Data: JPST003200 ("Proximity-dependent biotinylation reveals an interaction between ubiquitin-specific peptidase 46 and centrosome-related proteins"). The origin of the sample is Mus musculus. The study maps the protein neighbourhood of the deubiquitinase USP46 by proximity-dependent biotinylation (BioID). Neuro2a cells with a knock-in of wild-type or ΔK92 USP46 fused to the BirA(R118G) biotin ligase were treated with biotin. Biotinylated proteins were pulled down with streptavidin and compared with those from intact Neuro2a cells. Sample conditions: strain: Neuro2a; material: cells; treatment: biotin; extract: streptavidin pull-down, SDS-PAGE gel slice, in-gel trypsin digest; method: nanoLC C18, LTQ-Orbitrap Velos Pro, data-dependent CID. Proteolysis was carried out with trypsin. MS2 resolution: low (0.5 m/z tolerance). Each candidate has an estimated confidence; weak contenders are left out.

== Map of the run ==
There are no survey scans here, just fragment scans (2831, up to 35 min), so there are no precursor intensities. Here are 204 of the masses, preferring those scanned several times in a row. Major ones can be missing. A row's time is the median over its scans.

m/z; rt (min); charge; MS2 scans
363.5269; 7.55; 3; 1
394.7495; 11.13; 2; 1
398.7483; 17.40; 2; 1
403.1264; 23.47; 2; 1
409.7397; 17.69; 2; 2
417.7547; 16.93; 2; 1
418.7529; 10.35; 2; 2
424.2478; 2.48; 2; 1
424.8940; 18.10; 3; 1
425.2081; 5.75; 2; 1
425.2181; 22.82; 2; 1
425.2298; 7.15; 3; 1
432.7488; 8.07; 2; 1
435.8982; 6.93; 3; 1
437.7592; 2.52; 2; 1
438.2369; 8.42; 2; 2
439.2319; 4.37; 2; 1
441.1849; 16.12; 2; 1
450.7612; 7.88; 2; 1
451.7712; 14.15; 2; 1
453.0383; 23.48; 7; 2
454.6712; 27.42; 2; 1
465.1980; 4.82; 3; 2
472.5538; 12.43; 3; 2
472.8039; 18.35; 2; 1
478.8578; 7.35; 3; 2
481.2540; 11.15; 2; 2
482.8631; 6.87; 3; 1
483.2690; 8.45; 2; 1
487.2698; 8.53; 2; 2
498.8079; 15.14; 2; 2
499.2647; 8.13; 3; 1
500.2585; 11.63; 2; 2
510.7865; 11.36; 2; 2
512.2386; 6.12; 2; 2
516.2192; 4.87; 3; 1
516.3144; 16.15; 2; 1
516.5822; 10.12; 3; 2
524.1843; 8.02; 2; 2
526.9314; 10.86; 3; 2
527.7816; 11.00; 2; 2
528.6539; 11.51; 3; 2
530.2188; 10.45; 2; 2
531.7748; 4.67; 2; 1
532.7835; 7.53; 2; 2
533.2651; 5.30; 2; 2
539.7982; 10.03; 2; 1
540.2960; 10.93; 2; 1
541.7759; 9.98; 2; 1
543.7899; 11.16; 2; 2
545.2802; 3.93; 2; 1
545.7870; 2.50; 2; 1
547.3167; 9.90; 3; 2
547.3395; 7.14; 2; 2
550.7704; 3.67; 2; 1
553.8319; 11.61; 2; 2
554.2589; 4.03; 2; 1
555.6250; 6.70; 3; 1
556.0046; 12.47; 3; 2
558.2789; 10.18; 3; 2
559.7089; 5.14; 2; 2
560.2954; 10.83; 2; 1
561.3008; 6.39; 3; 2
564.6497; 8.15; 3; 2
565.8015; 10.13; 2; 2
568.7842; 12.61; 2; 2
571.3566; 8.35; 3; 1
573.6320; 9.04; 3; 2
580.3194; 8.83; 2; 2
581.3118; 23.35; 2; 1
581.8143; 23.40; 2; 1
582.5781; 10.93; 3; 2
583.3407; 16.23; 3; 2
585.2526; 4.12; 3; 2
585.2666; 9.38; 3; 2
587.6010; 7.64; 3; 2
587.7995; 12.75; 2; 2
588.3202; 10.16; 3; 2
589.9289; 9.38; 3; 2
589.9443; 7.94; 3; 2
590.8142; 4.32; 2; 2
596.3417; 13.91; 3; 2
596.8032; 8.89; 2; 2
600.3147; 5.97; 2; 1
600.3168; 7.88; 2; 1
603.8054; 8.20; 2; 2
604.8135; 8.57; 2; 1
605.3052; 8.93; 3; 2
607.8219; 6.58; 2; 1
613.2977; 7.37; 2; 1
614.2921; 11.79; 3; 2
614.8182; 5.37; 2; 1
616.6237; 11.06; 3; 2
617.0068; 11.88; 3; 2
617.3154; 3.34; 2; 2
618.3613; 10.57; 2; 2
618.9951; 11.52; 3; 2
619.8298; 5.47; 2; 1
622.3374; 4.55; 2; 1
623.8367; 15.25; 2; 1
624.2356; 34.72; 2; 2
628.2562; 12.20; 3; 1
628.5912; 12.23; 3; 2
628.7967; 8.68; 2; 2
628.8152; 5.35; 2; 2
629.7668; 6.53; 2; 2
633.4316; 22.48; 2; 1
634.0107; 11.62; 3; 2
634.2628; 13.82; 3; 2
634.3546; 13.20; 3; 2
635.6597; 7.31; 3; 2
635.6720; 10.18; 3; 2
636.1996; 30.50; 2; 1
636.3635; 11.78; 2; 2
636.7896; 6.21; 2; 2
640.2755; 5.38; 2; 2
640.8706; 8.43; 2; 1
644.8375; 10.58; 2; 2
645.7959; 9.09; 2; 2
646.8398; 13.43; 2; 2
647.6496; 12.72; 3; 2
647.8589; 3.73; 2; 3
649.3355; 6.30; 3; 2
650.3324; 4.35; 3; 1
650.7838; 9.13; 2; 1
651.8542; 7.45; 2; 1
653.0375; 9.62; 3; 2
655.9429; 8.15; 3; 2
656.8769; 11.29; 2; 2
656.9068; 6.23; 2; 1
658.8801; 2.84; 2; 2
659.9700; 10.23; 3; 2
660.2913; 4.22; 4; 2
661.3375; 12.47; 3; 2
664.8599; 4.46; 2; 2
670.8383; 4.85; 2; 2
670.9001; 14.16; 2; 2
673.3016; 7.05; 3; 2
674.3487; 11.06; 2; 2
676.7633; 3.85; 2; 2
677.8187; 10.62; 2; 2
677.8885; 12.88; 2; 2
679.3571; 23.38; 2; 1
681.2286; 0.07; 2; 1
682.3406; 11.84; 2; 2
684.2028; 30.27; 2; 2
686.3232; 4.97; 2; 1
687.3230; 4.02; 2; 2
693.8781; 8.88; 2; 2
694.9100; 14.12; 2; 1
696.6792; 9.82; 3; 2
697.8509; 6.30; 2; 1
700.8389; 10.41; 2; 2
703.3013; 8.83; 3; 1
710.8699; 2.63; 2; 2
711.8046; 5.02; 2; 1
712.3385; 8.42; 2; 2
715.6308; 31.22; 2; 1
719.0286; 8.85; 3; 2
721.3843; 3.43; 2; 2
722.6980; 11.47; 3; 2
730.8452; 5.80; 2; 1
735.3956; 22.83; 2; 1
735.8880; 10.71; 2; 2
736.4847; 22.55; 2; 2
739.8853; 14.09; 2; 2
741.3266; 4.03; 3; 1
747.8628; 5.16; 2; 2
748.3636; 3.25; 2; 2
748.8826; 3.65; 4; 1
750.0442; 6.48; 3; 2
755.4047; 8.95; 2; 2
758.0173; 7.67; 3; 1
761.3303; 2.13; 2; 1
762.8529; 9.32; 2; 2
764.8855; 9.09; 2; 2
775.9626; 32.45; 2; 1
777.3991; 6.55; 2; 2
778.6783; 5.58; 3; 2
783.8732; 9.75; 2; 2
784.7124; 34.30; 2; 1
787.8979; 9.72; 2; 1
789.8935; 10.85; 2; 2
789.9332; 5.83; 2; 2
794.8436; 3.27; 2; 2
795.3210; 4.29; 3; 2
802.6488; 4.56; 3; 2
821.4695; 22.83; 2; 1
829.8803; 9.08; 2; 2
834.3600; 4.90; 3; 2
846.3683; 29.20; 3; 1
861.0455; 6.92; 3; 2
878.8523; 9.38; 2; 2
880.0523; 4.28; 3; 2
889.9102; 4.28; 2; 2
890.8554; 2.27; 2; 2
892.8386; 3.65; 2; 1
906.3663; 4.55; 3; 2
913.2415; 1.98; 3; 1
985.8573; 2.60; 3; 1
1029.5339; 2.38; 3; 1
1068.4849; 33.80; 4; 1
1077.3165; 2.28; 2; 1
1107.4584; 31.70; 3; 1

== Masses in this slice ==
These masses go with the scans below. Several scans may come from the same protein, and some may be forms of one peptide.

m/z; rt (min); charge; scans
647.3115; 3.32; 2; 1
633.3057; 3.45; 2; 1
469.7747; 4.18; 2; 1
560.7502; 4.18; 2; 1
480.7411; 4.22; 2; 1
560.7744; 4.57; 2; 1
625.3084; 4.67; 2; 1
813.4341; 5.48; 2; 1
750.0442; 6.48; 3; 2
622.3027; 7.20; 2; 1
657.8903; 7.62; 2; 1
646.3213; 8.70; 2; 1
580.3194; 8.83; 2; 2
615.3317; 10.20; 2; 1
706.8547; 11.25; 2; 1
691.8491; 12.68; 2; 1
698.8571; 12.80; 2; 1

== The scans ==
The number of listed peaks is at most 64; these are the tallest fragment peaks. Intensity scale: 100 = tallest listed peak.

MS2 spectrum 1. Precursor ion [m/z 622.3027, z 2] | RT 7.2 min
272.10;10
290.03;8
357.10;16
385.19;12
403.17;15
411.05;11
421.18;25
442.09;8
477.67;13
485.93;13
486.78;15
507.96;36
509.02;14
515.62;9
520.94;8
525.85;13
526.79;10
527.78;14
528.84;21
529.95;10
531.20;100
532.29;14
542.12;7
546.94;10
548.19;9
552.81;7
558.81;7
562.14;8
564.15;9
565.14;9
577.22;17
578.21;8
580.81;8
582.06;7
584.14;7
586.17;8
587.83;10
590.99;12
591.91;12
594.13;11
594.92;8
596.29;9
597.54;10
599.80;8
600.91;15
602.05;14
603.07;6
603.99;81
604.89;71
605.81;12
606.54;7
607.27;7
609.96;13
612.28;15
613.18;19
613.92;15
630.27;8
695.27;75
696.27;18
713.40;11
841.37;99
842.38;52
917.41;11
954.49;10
Fragment annotation: 531.20 -> y5; 630.27 -> y6; 841.37 -> y8; 421.18 -> y8++; 954.49 -> y9; 477.67 -> y9++; 290.03 -> b2; 403.17 -> b3; 713.40 -> b6; 612.28 -> y6-H2O; 272.10 -> b2-H2O; 385.19 -> b3-H2O; 695.27 -> b6-H2O; 586.17 -> a5; 532.29 -> y5 13C; 842.38 -> y8 13C
First choice: EC[+57.0215]IPNVPADTK - 0.90

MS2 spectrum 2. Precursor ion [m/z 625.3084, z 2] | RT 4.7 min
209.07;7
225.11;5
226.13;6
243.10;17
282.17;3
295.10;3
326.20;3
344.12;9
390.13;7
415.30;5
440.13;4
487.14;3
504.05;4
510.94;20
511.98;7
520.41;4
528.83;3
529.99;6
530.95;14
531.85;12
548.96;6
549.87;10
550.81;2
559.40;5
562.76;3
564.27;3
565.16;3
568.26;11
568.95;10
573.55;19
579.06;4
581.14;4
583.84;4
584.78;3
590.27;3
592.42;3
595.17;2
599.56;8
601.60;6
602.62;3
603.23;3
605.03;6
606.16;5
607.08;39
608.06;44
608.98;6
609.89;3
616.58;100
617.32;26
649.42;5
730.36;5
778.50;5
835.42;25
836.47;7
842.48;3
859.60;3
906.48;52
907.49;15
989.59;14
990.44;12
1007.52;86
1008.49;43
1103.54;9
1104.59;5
Fragment annotation: 520.41 -> y4; 649.42 -> y5; 778.50 -> y6; 835.42 -> y7; 906.48 -> y8; 1007.52 -> y9; 568.26 -> y10++; 243.10 -> b2; 344.12 -> b3; 415.30 -> b4; 730.36 -> b7; 1103.54 -> b10; 225.11 -> b2-H2O; 226.13 -> b2-NH3; 326.20 -> b3-H2O; 842.48 -> b8-NH3; 616.58 -> prec-H2O++; 836.47 -> y7 13C; 907.49 -> y8 13C; 1008.49 -> y9 13C; 1104.59 -> b10 13C
First choice: NKTAGEEEMIK - 0.99

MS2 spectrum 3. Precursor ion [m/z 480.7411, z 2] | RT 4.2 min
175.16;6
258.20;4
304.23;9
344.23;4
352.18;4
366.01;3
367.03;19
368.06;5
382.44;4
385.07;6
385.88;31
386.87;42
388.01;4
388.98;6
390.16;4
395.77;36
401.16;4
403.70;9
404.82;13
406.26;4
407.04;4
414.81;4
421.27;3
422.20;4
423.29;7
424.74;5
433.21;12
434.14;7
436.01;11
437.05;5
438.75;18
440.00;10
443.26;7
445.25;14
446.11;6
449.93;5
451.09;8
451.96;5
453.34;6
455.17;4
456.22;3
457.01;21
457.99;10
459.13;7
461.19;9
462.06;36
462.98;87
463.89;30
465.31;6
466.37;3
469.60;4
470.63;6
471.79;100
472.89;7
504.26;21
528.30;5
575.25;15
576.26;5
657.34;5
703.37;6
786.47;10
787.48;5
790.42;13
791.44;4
Fragment annotation: 175.16 -> y1; 304.23 -> y2; 433.21 -> y3; 504.26 -> y4; 575.25 -> y5; 703.37 -> y6; 790.42 -> y7; 395.77 -> y7++; 258.20 -> b3; 528.30 -> b6; 657.34 -> b7; 786.47 -> b8; 386.87 -> y7-H2O++; 471.79 -> prec-H2O++; 576.26 -> y5 13C; 787.48 -> b8 13C; 791.44 -> y7 13C
First choice: GLSQAAEER - 0.99

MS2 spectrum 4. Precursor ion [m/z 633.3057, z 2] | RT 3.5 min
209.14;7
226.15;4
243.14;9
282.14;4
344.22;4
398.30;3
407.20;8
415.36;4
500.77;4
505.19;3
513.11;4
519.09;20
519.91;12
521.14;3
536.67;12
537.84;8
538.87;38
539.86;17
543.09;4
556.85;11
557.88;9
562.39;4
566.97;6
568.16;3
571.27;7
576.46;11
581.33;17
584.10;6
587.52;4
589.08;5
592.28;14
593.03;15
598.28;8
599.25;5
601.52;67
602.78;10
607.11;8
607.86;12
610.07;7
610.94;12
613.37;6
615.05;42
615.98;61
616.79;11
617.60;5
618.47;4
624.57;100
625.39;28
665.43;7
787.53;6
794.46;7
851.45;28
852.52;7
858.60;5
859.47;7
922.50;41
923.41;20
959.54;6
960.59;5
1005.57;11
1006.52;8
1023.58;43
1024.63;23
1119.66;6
Compared with scan 2, this peptide measures about 15.99 Da heavier. Recurring here: that scan's b2, b3 and b4. Moved by the same mass: that scan's b10 to 1119.66, y5 to 665.43, y6 to 794.46, y7 to 851.45, y8 to 922.50.
Fragment annotation: 407.20 -> y3; 665.43 -> y5; 794.46 -> y6; 851.45 -> y7; 922.50 -> y8; 1023.58 -> y9; 576.46 -> y10++; 243.14 -> b2; 344.22 -> b3; 415.36 -> b4; 601.52 -> b6; 859.47 -> b8; 1119.66 -> b10; 1005.57 -> y9-H2O; 226.15 -> b2-NH3; 398.30 -> b4-NH3; 624.57 -> prec-H2O++; 852.52 -> y7 13C; 923.41 -> y8 13C; 1024.63 -> y9 13C
First choice: NKTAGEEEM[+15.9949]IK - 0.99

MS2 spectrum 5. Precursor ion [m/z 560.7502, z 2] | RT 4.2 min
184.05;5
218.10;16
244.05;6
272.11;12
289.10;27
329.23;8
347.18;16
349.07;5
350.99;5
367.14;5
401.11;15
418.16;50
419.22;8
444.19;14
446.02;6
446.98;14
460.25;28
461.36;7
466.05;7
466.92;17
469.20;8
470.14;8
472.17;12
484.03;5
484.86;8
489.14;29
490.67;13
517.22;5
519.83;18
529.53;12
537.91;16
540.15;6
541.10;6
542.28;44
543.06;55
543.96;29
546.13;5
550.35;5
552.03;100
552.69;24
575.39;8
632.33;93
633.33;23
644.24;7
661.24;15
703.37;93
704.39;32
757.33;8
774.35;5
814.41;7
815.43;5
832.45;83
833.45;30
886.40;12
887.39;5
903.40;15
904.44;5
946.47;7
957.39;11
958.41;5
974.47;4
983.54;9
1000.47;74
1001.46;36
Fragment annotation: 218.10 -> y2; 347.18 -> y3; 460.25 -> y4; 575.39 -> y5; 632.33 -> y6; 703.37 -> y7; 832.45 -> y8; 946.47 -> y9; 289.10 -> b2; 418.16 -> b3; 489.14 -> b4; 546.13 -> b5; 661.24 -> b6; 774.35 -> b7; 903.40 -> b8; 974.47 -> b9; 329.23 -> y3-H2O; 814.41 -> y8-H2O; 272.11 -> b2-NH3; 401.11 -> b3-NH3; 472.17 -> b4-NH3; 644.24 -> b6-NH3; 757.33 -> b7-NH3; 886.40 -> b8-NH3; 957.39 -> b9-NH3; 552.03 -> prec-H2O++; 419.22 -> b3 13C; 461.36 -> y4 13C; 633.33 -> y6 13C; 704.39 -> y7 13C; 833.45 -> y8 13C; 887.39 -> b8-NH3 13C; 904.44 -> b8 13C; 958.41 -> b9-NH3 13C
First choice: C[+71.0371]NEAGDIEAK - 0.90

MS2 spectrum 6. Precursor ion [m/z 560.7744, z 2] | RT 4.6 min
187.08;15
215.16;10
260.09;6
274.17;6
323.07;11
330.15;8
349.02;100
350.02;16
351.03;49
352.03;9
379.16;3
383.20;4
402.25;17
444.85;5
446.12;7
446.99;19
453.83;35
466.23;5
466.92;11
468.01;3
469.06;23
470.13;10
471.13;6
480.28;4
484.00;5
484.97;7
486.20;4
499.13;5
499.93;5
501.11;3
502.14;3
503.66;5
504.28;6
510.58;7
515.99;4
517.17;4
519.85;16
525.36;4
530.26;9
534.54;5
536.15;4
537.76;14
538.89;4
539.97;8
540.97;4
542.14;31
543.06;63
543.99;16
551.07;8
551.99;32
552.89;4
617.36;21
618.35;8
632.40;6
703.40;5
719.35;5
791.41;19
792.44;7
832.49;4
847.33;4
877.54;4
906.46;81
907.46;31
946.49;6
Fragment annotation: 274.17 -> y2; 402.25 -> y4; 530.26 -> y5; 617.36 -> y6; 791.41 -> y7; 906.46 -> y8; 453.83 -> y8++; 215.16 -> b2; 330.15 -> b3; 504.28 -> b4; 719.35 -> b6; 847.33 -> b8; 946.49 -> b9; 187.08 -> a2; 551.99 -> prec-H2O++; 618.35 -> y6 13C; 792.44 -> y7 13C; 907.46 -> y8 13C
First choice: TLDC[+71.0371]SQGAVR - 0.90

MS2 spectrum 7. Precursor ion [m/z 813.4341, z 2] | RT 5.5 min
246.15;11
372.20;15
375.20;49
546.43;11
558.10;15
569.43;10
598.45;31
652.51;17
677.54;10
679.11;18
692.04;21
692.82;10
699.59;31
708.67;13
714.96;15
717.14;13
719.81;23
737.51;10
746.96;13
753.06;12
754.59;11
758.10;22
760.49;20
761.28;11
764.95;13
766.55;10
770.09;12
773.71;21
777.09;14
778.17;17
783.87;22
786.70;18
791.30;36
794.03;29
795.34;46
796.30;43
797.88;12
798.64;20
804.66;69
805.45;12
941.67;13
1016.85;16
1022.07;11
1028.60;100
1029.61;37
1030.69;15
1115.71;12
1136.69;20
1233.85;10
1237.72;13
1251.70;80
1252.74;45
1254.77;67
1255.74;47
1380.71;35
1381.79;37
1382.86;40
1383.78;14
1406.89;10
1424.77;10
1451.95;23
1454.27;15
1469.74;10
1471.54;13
Fragment annotation: 246.15 -> y2; 375.20 -> y3; 1028.60 -> y9; 1254.77 -> y11; 1382.86 -> y12; 692.04 -> y12++; 770.09 -> y13++; 372.20 -> b3; 598.45 -> b5; 1136.69 -> b10; 1251.70 -> b11; 1380.71 -> b12; 1451.95 -> b13; 1237.72 -> y11-NH3; 677.54 -> b6-H2O; 1233.85 -> b11-H2O; 804.66 -> prec-H2O++; 1029.61 -> y9 13C; 1252.74 -> b11 13C; 1255.74 -> y11 13C; 1381.79 -> b12 13C; 1383.78 -> y12 13C
First choice: SRKPEPVQTLDEAR - 0.99

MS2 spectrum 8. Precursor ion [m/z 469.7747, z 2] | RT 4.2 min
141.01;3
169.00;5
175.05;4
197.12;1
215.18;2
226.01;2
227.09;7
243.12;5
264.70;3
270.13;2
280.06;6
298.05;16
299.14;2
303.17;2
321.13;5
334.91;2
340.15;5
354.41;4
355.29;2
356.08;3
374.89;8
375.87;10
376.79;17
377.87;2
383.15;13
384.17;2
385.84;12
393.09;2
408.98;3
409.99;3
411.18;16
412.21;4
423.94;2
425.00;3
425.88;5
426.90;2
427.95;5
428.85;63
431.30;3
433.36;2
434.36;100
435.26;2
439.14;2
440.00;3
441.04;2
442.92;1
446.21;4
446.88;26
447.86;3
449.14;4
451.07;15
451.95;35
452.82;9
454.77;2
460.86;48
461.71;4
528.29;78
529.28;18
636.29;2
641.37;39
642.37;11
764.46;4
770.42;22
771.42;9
Fragment annotation: 175.05 -> y1; 303.17 -> y2; 431.30 -> y3; 528.29 -> y4; 641.37 -> y5; 321.13 -> y5++; 770.42 -> y6; 385.84 -> y6++; 434.36 -> y7++; 169.00 -> b2; 298.05 -> b3; 411.18 -> b4; 636.29 -> b6; 764.46 -> b7; 376.79 -> y6-H2O++; 280.06 -> b3-H2O; 393.09 -> b4-H2O; 141.01 -> a2; 270.13 -> a3; 383.15 -> a4 or b7++; 460.86 -> prec-H2O++; 412.21 -> b4 13C; 529.28 -> y4 13C; 642.37 -> y5 13C; 771.42 -> y6 13C
First choice: APELPQKR - 0.99

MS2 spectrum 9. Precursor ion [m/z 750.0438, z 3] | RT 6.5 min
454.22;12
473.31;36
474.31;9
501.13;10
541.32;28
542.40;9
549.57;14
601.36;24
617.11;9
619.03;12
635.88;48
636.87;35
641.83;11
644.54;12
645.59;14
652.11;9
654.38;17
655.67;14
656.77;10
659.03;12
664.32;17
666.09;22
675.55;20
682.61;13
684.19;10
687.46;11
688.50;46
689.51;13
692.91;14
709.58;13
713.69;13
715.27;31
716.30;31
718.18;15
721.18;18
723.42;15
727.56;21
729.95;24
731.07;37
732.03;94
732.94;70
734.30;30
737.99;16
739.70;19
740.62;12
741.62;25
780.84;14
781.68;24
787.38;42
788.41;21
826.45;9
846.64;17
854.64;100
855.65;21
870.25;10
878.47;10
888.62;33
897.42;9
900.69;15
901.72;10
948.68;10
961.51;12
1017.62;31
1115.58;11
Fragment annotation: 473.31 -> y4; 601.36 -> y5; 688.50 -> y6; 787.38 -> y7; 644.54 -> y12++; 854.64 -> y16++; 541.32 -> b5; 961.51 -> b9; 888.62 -> b17++; 474.31 -> y4 13C; 542.40 -> b5 13C; 689.51 -> y6 13C; 788.41 -> y7 13C
First choice: SKPVEPPPEQN[+0.9840]GSIVSQPNSR - 0.75 or SKPVEPPPEQ[+0.9840]NGSIVSQPNSR - 0.10

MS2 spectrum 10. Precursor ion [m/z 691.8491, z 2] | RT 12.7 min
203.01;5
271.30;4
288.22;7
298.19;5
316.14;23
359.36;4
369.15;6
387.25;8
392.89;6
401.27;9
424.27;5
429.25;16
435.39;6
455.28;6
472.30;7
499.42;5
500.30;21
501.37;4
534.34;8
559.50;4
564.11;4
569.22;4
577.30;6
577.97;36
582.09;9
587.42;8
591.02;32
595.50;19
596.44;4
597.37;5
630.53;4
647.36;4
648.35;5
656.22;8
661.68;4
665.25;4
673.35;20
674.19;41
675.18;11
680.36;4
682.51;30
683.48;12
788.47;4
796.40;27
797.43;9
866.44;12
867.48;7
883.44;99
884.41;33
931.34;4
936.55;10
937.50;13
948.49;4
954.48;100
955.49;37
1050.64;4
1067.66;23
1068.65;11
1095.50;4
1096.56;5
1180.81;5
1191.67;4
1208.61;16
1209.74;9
Fragment annotation: 435.39 -> y3; 595.50 -> y4; 682.51 -> y5; 796.40 -> y6; 883.44 -> y7; 954.48 -> y8; 1067.66 -> y9; 534.34 -> y9++; 591.02 -> y10++; 203.01 -> b2; 316.14 -> b3; 429.25 -> b4; 500.30 -> b5; 587.42 -> b6; 788.47 -> b8; 948.49 -> b9; 1095.50 -> b10; 1208.61 -> b11; 271.30 -> y2-NH3; 577.30 -> y4-H2O; 665.25 -> y5-NH3; 866.44 -> y7-NH3; 936.55 -> y8-H2O; 937.50 -> y8-NH3; 298.19 -> b3-H2O; 931.34 -> b9-NH3; 1191.67 -> b11-NH3; 401.27 -> a4; 472.30 -> a5; 673.35 -> a7; 501.37 -> b5 13C; 596.44 -> y4 13C; 683.48 -> y5 13C; 797.43 -> y6 13C; 867.48 -> y7-NH3 13C; 884.41 -> y7 13C; 955.49 -> y8 13C; 1068.65 -> y9 13C; 1209.74 -> b11 13C
First choice: MALLASNSC[+57.0215]FIR - 0.99

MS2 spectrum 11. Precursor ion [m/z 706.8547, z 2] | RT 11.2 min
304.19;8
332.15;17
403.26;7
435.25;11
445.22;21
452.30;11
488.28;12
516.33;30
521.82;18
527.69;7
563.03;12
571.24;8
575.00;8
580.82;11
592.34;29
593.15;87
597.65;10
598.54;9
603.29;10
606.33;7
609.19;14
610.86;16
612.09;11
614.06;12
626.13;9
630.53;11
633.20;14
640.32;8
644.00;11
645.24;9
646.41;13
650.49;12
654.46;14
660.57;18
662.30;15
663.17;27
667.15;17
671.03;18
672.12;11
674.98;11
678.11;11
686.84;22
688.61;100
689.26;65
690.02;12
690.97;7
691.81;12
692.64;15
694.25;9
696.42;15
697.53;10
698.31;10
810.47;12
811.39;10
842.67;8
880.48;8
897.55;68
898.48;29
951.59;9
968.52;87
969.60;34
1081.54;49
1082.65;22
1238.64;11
Fragment annotation: 435.25 -> y3; 696.42 -> y5; 810.47 -> y6; 897.55 -> y7; 968.52 -> y8; 1081.54 -> y9; 332.15 -> b3; 445.22 -> b4; 516.33 -> b5; 603.29 -> b6; 1238.64 -> b11; 592.34 -> y4-NH3; 880.48 -> y7-NH3; 304.19 -> a3; 488.28 -> a5; 898.48 -> y7 13C; 969.60 -> y8 13C; 1082.65 -> y9 13C
First choice: M[+15.9949]ALLASNSC[+71.0371]FIR - 0.90

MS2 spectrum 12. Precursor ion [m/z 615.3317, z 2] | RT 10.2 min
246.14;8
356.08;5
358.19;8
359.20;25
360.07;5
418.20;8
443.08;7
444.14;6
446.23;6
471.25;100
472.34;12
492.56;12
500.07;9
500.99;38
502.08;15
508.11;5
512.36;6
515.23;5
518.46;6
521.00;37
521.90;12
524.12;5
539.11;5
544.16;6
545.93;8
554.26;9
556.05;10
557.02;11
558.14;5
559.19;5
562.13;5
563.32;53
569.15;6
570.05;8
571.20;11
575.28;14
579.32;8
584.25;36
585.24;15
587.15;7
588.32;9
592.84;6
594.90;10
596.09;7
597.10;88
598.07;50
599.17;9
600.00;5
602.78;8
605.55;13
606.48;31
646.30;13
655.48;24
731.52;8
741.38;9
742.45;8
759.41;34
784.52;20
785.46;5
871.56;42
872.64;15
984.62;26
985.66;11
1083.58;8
Fragment annotation: 471.25 -> y4; 584.25 -> y5; 655.48 -> y6; 784.52 -> y7; 871.56 -> y8; 984.62 -> y9; 359.20 -> b3; 446.23 -> b4; 575.28 -> b5; 646.30 -> b6; 759.41 -> b7; 1083.58 -> b10; 741.38 -> b7-H2O; 418.20 -> a4; 606.48 -> prec-H2O++; 360.07 -> b3 13C; 472.34 -> y4 13C; 585.24 -> y5 13C; 785.46 -> y7 13C; 872.64 -> y8 13C; 985.66 -> y9 13C
First choice: C[+71.0371]ALSEALPQVK - 0.75 or other - 0.25

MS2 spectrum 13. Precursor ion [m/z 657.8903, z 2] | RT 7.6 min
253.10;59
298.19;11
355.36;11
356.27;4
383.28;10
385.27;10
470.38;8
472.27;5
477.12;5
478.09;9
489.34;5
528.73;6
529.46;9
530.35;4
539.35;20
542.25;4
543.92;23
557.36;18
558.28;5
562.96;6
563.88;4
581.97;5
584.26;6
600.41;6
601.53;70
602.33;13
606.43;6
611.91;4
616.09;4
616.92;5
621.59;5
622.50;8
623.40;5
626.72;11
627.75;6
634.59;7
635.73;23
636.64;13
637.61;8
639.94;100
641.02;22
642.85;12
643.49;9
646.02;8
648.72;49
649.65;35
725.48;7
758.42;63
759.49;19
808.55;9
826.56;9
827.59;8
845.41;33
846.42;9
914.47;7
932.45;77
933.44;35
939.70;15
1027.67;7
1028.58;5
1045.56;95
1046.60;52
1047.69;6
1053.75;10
Fragment annotation: 472.27 -> y4; 845.41 -> y7; 1045.56 -> y9; 601.53 -> y10++; 470.38 -> b4; 1053.75 -> b9; 1027.67 -> y9-H2O; 253.10 -> b2-NH3; 826.56 -> b7-NH3; 648.72 -> prec-H2O++; 846.42 -> y7 13C; 1046.60 -> y9 13C
First choice: IRTVHVHPLSR - 0.50 or other - 0.50

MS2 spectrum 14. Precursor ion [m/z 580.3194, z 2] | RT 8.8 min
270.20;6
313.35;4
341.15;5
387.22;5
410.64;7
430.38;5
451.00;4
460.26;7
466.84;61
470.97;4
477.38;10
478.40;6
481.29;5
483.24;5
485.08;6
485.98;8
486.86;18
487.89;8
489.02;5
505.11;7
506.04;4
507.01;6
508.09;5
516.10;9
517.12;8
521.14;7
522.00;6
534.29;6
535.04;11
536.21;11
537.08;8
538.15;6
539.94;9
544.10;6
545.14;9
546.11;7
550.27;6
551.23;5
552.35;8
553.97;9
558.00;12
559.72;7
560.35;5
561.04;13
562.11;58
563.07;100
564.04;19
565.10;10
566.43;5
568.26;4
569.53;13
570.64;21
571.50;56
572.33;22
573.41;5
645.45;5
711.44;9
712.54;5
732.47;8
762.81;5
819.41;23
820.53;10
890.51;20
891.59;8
Fragment annotation: 387.22 -> y3; 516.10 -> y4; 645.45 -> y5; 732.47 -> y6; 819.41 -> y7; 890.51 -> y8; 270.20 -> b3; 341.15 -> b4; 313.35 -> a4; 571.50 -> prec-H2O++; 820.53 -> y7 13C; 891.59 -> y8 13C
First choice: IGVASSEELVR - 0.99

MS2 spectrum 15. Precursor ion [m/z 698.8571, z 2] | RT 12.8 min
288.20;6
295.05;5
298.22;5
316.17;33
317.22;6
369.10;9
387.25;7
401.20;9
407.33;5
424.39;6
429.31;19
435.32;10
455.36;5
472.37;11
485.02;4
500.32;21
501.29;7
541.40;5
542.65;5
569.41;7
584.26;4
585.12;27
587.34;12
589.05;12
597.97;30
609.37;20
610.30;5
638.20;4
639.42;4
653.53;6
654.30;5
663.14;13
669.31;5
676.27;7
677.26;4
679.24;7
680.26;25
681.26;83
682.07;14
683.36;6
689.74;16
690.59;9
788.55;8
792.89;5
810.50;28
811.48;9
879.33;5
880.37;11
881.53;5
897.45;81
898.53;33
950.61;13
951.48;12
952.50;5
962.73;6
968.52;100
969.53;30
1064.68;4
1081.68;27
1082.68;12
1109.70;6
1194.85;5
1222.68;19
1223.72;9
Against scan 10, the neutral mass is about 14.02 Da heavier. The peaks in common include that scan's b3, b4, b5, b6, b8 and y3. Shifted by that mass: scan 10's b10 to 1109.70, b11 to 1222.68, y4 to 609.37, y6 to 810.50, y7 to 897.45.
Fragment annotation: 435.32 -> y3; 609.37 -> y4; 810.50 -> y6; 897.45 -> y7; 968.52 -> y8; 485.02 -> y8++; 1081.68 -> y9; 541.40 -> y9++; 597.97 -> y10++; 316.17 -> b3; 429.31 -> b4; 500.32 -> b5; 587.34 -> b6; 788.55 -> b8; 1109.70 -> b10; 1222.68 -> b11; 880.37 -> y7-NH3; 589.05 -> y10-H2O++; 298.22 -> b3-H2O; 569.41 -> b6-H2O; 683.36 -> b7-H2O; 472.37 -> a5; 689.74 -> prec-H2O++; 501.29 -> b5 13C; 610.30 -> y4 13C; 811.48 -> y6 13C; 881.53 -> y7-NH3 13C; 898.53 -> y7 13C; 969.53 -> y8 13C; 1082.68 -> y9 13C; 1223.72 -> b11 13C
First choice: MALLASNSC[+71.0371]FIR - 0.90

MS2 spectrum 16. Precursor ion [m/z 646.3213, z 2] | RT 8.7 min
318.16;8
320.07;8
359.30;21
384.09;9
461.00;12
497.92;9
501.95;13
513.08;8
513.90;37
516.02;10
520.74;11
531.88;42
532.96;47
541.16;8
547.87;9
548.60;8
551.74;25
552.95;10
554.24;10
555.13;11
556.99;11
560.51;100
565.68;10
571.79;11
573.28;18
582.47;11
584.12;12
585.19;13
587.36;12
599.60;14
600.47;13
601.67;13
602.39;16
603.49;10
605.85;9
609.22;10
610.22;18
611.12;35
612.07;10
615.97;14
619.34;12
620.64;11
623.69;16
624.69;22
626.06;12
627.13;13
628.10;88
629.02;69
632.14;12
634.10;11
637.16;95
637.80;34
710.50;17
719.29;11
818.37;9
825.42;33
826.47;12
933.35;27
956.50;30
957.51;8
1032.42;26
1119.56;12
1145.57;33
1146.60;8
Fragment annotation: 359.30 -> y3; 573.28 -> y5; 710.50 -> y6; 825.42 -> y7; 956.50 -> y8; 1119.56 -> y9; 560.51 -> y9++; 611.12 -> y10++; 719.29 -> b6; 818.37 -> b7; 933.35 -> b8; 1032.42 -> b9; 1145.57 -> b10; 318.16 -> b3-H2O; 554.24 -> a5; 637.16 -> prec-H2O++; 826.47 -> y7 13C; 957.51 -> y8 13C; 1146.60 -> b10 13C
First choice: ATYMDHVDVIK - 0.99

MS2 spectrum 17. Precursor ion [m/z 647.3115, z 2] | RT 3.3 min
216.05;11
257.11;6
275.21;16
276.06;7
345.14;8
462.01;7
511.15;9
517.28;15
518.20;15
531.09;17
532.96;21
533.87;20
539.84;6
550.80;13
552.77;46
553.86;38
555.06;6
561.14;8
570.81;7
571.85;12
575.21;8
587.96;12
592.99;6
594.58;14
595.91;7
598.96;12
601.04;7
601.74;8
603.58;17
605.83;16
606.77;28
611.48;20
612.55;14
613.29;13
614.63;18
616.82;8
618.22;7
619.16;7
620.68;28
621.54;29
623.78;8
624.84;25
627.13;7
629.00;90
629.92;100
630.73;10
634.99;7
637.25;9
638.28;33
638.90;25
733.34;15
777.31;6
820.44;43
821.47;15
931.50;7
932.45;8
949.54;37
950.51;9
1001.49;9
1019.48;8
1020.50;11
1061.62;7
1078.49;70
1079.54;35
Fragment annotation: 275.21 -> y2; 517.28 -> y4; 733.34 -> y6; 820.44 -> y7; 949.54 -> y8; 1078.49 -> y9; 539.84 -> y9++; 216.05 -> b2; 345.14 -> b3; 561.14 -> b5; 777.31 -> b7; 1019.48 -> b9; 257.11 -> y2-H2O; 931.50 -> y8-H2O; 932.45 -> y8-NH3; 1061.62 -> y9-NH3; 1001.49 -> b9-H2O; 638.28 -> prec-H2O++; 821.47 -> y7 13C; 950.51 -> y8 13C; 1079.54 -> y9 13C
First choice: SQEESSELEKK - 0.99

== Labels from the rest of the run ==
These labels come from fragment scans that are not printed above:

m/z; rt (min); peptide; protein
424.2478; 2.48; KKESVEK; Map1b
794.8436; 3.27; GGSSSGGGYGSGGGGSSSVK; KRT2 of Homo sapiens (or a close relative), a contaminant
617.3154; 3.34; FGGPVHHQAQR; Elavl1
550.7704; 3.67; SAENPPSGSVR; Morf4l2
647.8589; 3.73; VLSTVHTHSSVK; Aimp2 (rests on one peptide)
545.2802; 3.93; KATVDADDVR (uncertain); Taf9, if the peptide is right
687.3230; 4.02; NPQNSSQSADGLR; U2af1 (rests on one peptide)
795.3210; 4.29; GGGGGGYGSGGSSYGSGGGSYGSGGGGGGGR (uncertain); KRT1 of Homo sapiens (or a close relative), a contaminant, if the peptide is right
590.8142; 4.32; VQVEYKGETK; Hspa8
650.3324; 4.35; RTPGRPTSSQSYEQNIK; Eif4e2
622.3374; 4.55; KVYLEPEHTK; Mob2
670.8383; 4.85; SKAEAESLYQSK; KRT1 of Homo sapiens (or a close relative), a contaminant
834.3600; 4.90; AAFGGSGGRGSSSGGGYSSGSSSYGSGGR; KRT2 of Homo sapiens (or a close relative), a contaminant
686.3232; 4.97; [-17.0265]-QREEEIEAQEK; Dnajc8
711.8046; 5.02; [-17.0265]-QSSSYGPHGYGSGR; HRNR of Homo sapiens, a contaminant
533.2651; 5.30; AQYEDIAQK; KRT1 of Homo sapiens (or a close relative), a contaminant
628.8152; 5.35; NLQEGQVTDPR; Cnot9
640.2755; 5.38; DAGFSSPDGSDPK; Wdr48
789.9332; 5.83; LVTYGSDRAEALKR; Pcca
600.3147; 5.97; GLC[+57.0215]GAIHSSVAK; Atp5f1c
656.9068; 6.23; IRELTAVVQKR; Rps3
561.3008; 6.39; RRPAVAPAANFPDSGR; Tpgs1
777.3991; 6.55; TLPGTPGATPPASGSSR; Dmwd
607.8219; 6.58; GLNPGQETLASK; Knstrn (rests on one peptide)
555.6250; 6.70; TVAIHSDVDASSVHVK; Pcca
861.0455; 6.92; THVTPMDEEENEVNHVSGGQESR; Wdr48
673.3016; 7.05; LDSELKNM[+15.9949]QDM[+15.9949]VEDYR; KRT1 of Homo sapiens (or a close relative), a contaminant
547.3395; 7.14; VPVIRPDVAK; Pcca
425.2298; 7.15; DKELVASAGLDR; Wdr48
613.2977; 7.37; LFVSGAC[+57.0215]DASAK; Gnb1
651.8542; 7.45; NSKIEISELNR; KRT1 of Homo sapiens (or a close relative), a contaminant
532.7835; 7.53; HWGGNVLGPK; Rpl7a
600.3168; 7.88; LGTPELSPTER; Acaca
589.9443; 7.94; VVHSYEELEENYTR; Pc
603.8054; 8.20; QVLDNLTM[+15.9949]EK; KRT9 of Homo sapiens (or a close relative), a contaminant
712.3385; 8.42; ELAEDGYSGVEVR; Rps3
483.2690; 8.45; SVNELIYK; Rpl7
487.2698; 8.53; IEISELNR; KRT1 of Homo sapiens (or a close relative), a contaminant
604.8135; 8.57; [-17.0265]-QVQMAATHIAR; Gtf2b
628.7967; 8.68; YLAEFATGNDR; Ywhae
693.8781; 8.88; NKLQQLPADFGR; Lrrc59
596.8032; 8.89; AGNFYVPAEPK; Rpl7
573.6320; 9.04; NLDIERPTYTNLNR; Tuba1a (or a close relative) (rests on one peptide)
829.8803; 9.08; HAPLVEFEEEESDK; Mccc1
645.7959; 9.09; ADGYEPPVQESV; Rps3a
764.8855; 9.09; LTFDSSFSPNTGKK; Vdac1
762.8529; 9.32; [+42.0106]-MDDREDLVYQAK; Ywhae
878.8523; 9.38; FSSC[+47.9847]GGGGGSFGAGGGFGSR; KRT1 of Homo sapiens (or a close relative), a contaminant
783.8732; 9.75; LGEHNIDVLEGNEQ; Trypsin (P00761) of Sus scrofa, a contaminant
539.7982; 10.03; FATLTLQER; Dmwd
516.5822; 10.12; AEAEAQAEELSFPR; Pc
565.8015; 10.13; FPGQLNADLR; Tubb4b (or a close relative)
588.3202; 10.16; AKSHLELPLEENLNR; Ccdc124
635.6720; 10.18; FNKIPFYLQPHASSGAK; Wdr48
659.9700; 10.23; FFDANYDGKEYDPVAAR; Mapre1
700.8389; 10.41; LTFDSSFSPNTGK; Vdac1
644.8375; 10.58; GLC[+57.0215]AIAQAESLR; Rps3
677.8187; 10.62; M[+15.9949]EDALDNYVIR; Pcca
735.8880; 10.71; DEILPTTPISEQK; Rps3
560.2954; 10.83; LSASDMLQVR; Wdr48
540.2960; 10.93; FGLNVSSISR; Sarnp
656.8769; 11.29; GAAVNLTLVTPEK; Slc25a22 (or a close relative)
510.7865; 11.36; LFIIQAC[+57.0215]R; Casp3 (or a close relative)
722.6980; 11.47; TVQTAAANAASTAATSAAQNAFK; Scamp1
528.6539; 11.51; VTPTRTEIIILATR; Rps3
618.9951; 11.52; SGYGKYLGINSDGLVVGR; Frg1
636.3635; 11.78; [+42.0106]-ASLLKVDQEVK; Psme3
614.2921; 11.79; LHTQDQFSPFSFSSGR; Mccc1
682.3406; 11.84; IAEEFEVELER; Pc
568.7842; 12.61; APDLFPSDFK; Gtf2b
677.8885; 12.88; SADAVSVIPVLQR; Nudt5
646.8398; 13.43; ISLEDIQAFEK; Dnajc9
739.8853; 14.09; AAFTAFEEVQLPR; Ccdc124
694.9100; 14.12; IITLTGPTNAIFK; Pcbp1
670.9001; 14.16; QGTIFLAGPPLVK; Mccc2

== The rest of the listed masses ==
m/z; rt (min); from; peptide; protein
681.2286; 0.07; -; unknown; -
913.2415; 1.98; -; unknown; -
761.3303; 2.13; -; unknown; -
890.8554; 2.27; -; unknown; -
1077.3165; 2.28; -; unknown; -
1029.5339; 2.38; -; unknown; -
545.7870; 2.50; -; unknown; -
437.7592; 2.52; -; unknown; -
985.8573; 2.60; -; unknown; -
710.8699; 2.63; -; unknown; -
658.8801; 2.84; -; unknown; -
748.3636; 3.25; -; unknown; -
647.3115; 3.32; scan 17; SQEESSELEKK; Cenph
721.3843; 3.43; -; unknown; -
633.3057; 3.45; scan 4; NKTAGEEEM[+15.9949]IK; Frg1
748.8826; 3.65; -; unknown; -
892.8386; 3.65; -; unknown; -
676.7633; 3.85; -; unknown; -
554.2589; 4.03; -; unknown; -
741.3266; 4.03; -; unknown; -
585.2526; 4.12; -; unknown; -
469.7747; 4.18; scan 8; APELPQKR; Wdr83
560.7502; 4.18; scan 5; C[+71.0371]NEAGDIEAK; Frg1
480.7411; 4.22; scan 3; GLSQAAEER; Cenph
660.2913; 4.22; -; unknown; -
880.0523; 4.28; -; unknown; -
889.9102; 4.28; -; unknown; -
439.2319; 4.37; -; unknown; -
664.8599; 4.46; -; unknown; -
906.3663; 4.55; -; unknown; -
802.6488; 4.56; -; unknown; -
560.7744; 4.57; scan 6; TLDC[+71.0371]SQGAVR; Wdr83
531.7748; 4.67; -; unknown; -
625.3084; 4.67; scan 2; NKTAGEEEMIK; Frg1
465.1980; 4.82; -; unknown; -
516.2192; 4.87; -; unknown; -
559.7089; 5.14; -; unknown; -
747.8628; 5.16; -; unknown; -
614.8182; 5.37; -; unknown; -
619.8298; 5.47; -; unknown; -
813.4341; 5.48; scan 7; SRKPEPVQTLDEAR; Wdr83
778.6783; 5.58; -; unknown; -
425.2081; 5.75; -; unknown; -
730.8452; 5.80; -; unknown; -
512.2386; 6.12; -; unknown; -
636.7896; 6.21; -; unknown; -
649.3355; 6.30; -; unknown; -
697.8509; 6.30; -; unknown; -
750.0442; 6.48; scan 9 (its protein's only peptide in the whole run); SKPVEPPPEQN[+0.9840]GSIVSQPNSR (site uncertain); Snap29 (rests on one peptide)
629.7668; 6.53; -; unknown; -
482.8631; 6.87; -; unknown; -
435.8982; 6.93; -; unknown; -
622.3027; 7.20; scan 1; EC[+57.0215]IPNVPADTK; Hand2 (or a close relative)
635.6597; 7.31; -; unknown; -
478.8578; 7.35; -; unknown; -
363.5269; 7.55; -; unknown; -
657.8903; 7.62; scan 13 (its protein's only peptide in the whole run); IRTVHVHPLSR (only a guess); Wdr76, if the peptide is right (rests on one peptide)
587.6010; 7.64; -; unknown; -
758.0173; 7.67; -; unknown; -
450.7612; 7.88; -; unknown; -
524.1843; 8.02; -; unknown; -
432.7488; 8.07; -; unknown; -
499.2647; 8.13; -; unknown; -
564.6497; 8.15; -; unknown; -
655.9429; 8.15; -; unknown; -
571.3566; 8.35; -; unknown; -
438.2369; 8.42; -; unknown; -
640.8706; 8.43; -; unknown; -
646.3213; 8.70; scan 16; ATYMDHVDVIK; Zwint
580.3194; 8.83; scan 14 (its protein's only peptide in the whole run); IGVASSEELVR; Snap29 (rests on one peptide)
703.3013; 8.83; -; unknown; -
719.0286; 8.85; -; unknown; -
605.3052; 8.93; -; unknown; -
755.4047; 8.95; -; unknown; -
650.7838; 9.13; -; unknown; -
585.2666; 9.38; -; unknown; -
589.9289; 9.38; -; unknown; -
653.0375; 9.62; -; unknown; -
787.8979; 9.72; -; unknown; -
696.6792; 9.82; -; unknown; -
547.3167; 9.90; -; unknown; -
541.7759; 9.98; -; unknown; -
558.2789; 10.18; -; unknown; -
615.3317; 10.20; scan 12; C[+71.0371]ALSEALPQVK (uncertain); Zwint, if the peptide is right
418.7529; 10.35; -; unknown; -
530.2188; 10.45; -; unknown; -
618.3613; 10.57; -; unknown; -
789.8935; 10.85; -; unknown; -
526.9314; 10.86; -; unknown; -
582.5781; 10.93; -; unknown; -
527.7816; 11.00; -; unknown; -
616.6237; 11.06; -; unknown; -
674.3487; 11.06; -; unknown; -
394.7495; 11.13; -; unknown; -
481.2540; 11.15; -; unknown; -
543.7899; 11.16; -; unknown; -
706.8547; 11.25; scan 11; M[+15.9949]ALLASNSC[+71.0371]FIR; Frg1
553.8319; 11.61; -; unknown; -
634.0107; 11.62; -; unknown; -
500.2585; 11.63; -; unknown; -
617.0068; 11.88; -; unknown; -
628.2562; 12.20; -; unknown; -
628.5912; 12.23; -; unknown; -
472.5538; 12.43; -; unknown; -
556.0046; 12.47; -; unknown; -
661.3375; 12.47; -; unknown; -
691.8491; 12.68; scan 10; MALLASNSC[+57.0215]FIR; Frg1
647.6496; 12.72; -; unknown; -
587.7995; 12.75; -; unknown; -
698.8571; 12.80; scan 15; MALLASNSC[+71.0371]FIR; Frg1
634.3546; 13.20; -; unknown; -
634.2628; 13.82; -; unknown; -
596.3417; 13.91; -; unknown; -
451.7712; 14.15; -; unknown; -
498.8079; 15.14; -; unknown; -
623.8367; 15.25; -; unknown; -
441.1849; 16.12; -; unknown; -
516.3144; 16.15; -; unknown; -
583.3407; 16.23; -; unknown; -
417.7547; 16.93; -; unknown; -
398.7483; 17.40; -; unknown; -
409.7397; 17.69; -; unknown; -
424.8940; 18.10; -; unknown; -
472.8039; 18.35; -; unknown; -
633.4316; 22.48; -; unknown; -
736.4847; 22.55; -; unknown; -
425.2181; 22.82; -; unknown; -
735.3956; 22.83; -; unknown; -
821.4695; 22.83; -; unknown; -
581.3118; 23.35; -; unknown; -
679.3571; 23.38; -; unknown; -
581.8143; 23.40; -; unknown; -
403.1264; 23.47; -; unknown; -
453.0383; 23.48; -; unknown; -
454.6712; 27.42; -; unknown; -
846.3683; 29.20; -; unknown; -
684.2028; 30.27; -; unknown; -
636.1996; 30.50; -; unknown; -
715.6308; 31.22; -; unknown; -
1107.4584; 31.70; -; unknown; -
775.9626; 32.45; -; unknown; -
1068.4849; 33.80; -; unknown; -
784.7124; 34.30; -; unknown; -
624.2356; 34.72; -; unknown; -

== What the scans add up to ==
- Scans 2, 4, 5, 10, 11 and 15: 3 peptides of Protein FRG1 (Frg1, P97376). These scans cover residues 147-179 of its 258 residues.
- Scans 3 and 17: 2 peptides of Centromere protein H (Cenph, Q9QYM8). These scans cover residues 21-29 and 137-147 of its 241 residues.
- Scans 6, 7 and 8: 3 peptides of WD repeat domain-containing protein 83 (Wdr83, Q9DAJ4). These scans cover residues 10-17, 20-29 and 140-153 of its 315 residues.
- Scans 9 and 14: 2 peptides of Synaptosomal-associated protein 29 (Snap29, Q9ERB0). These scans cover residues 73-83 and 125-145 of its 260 residues.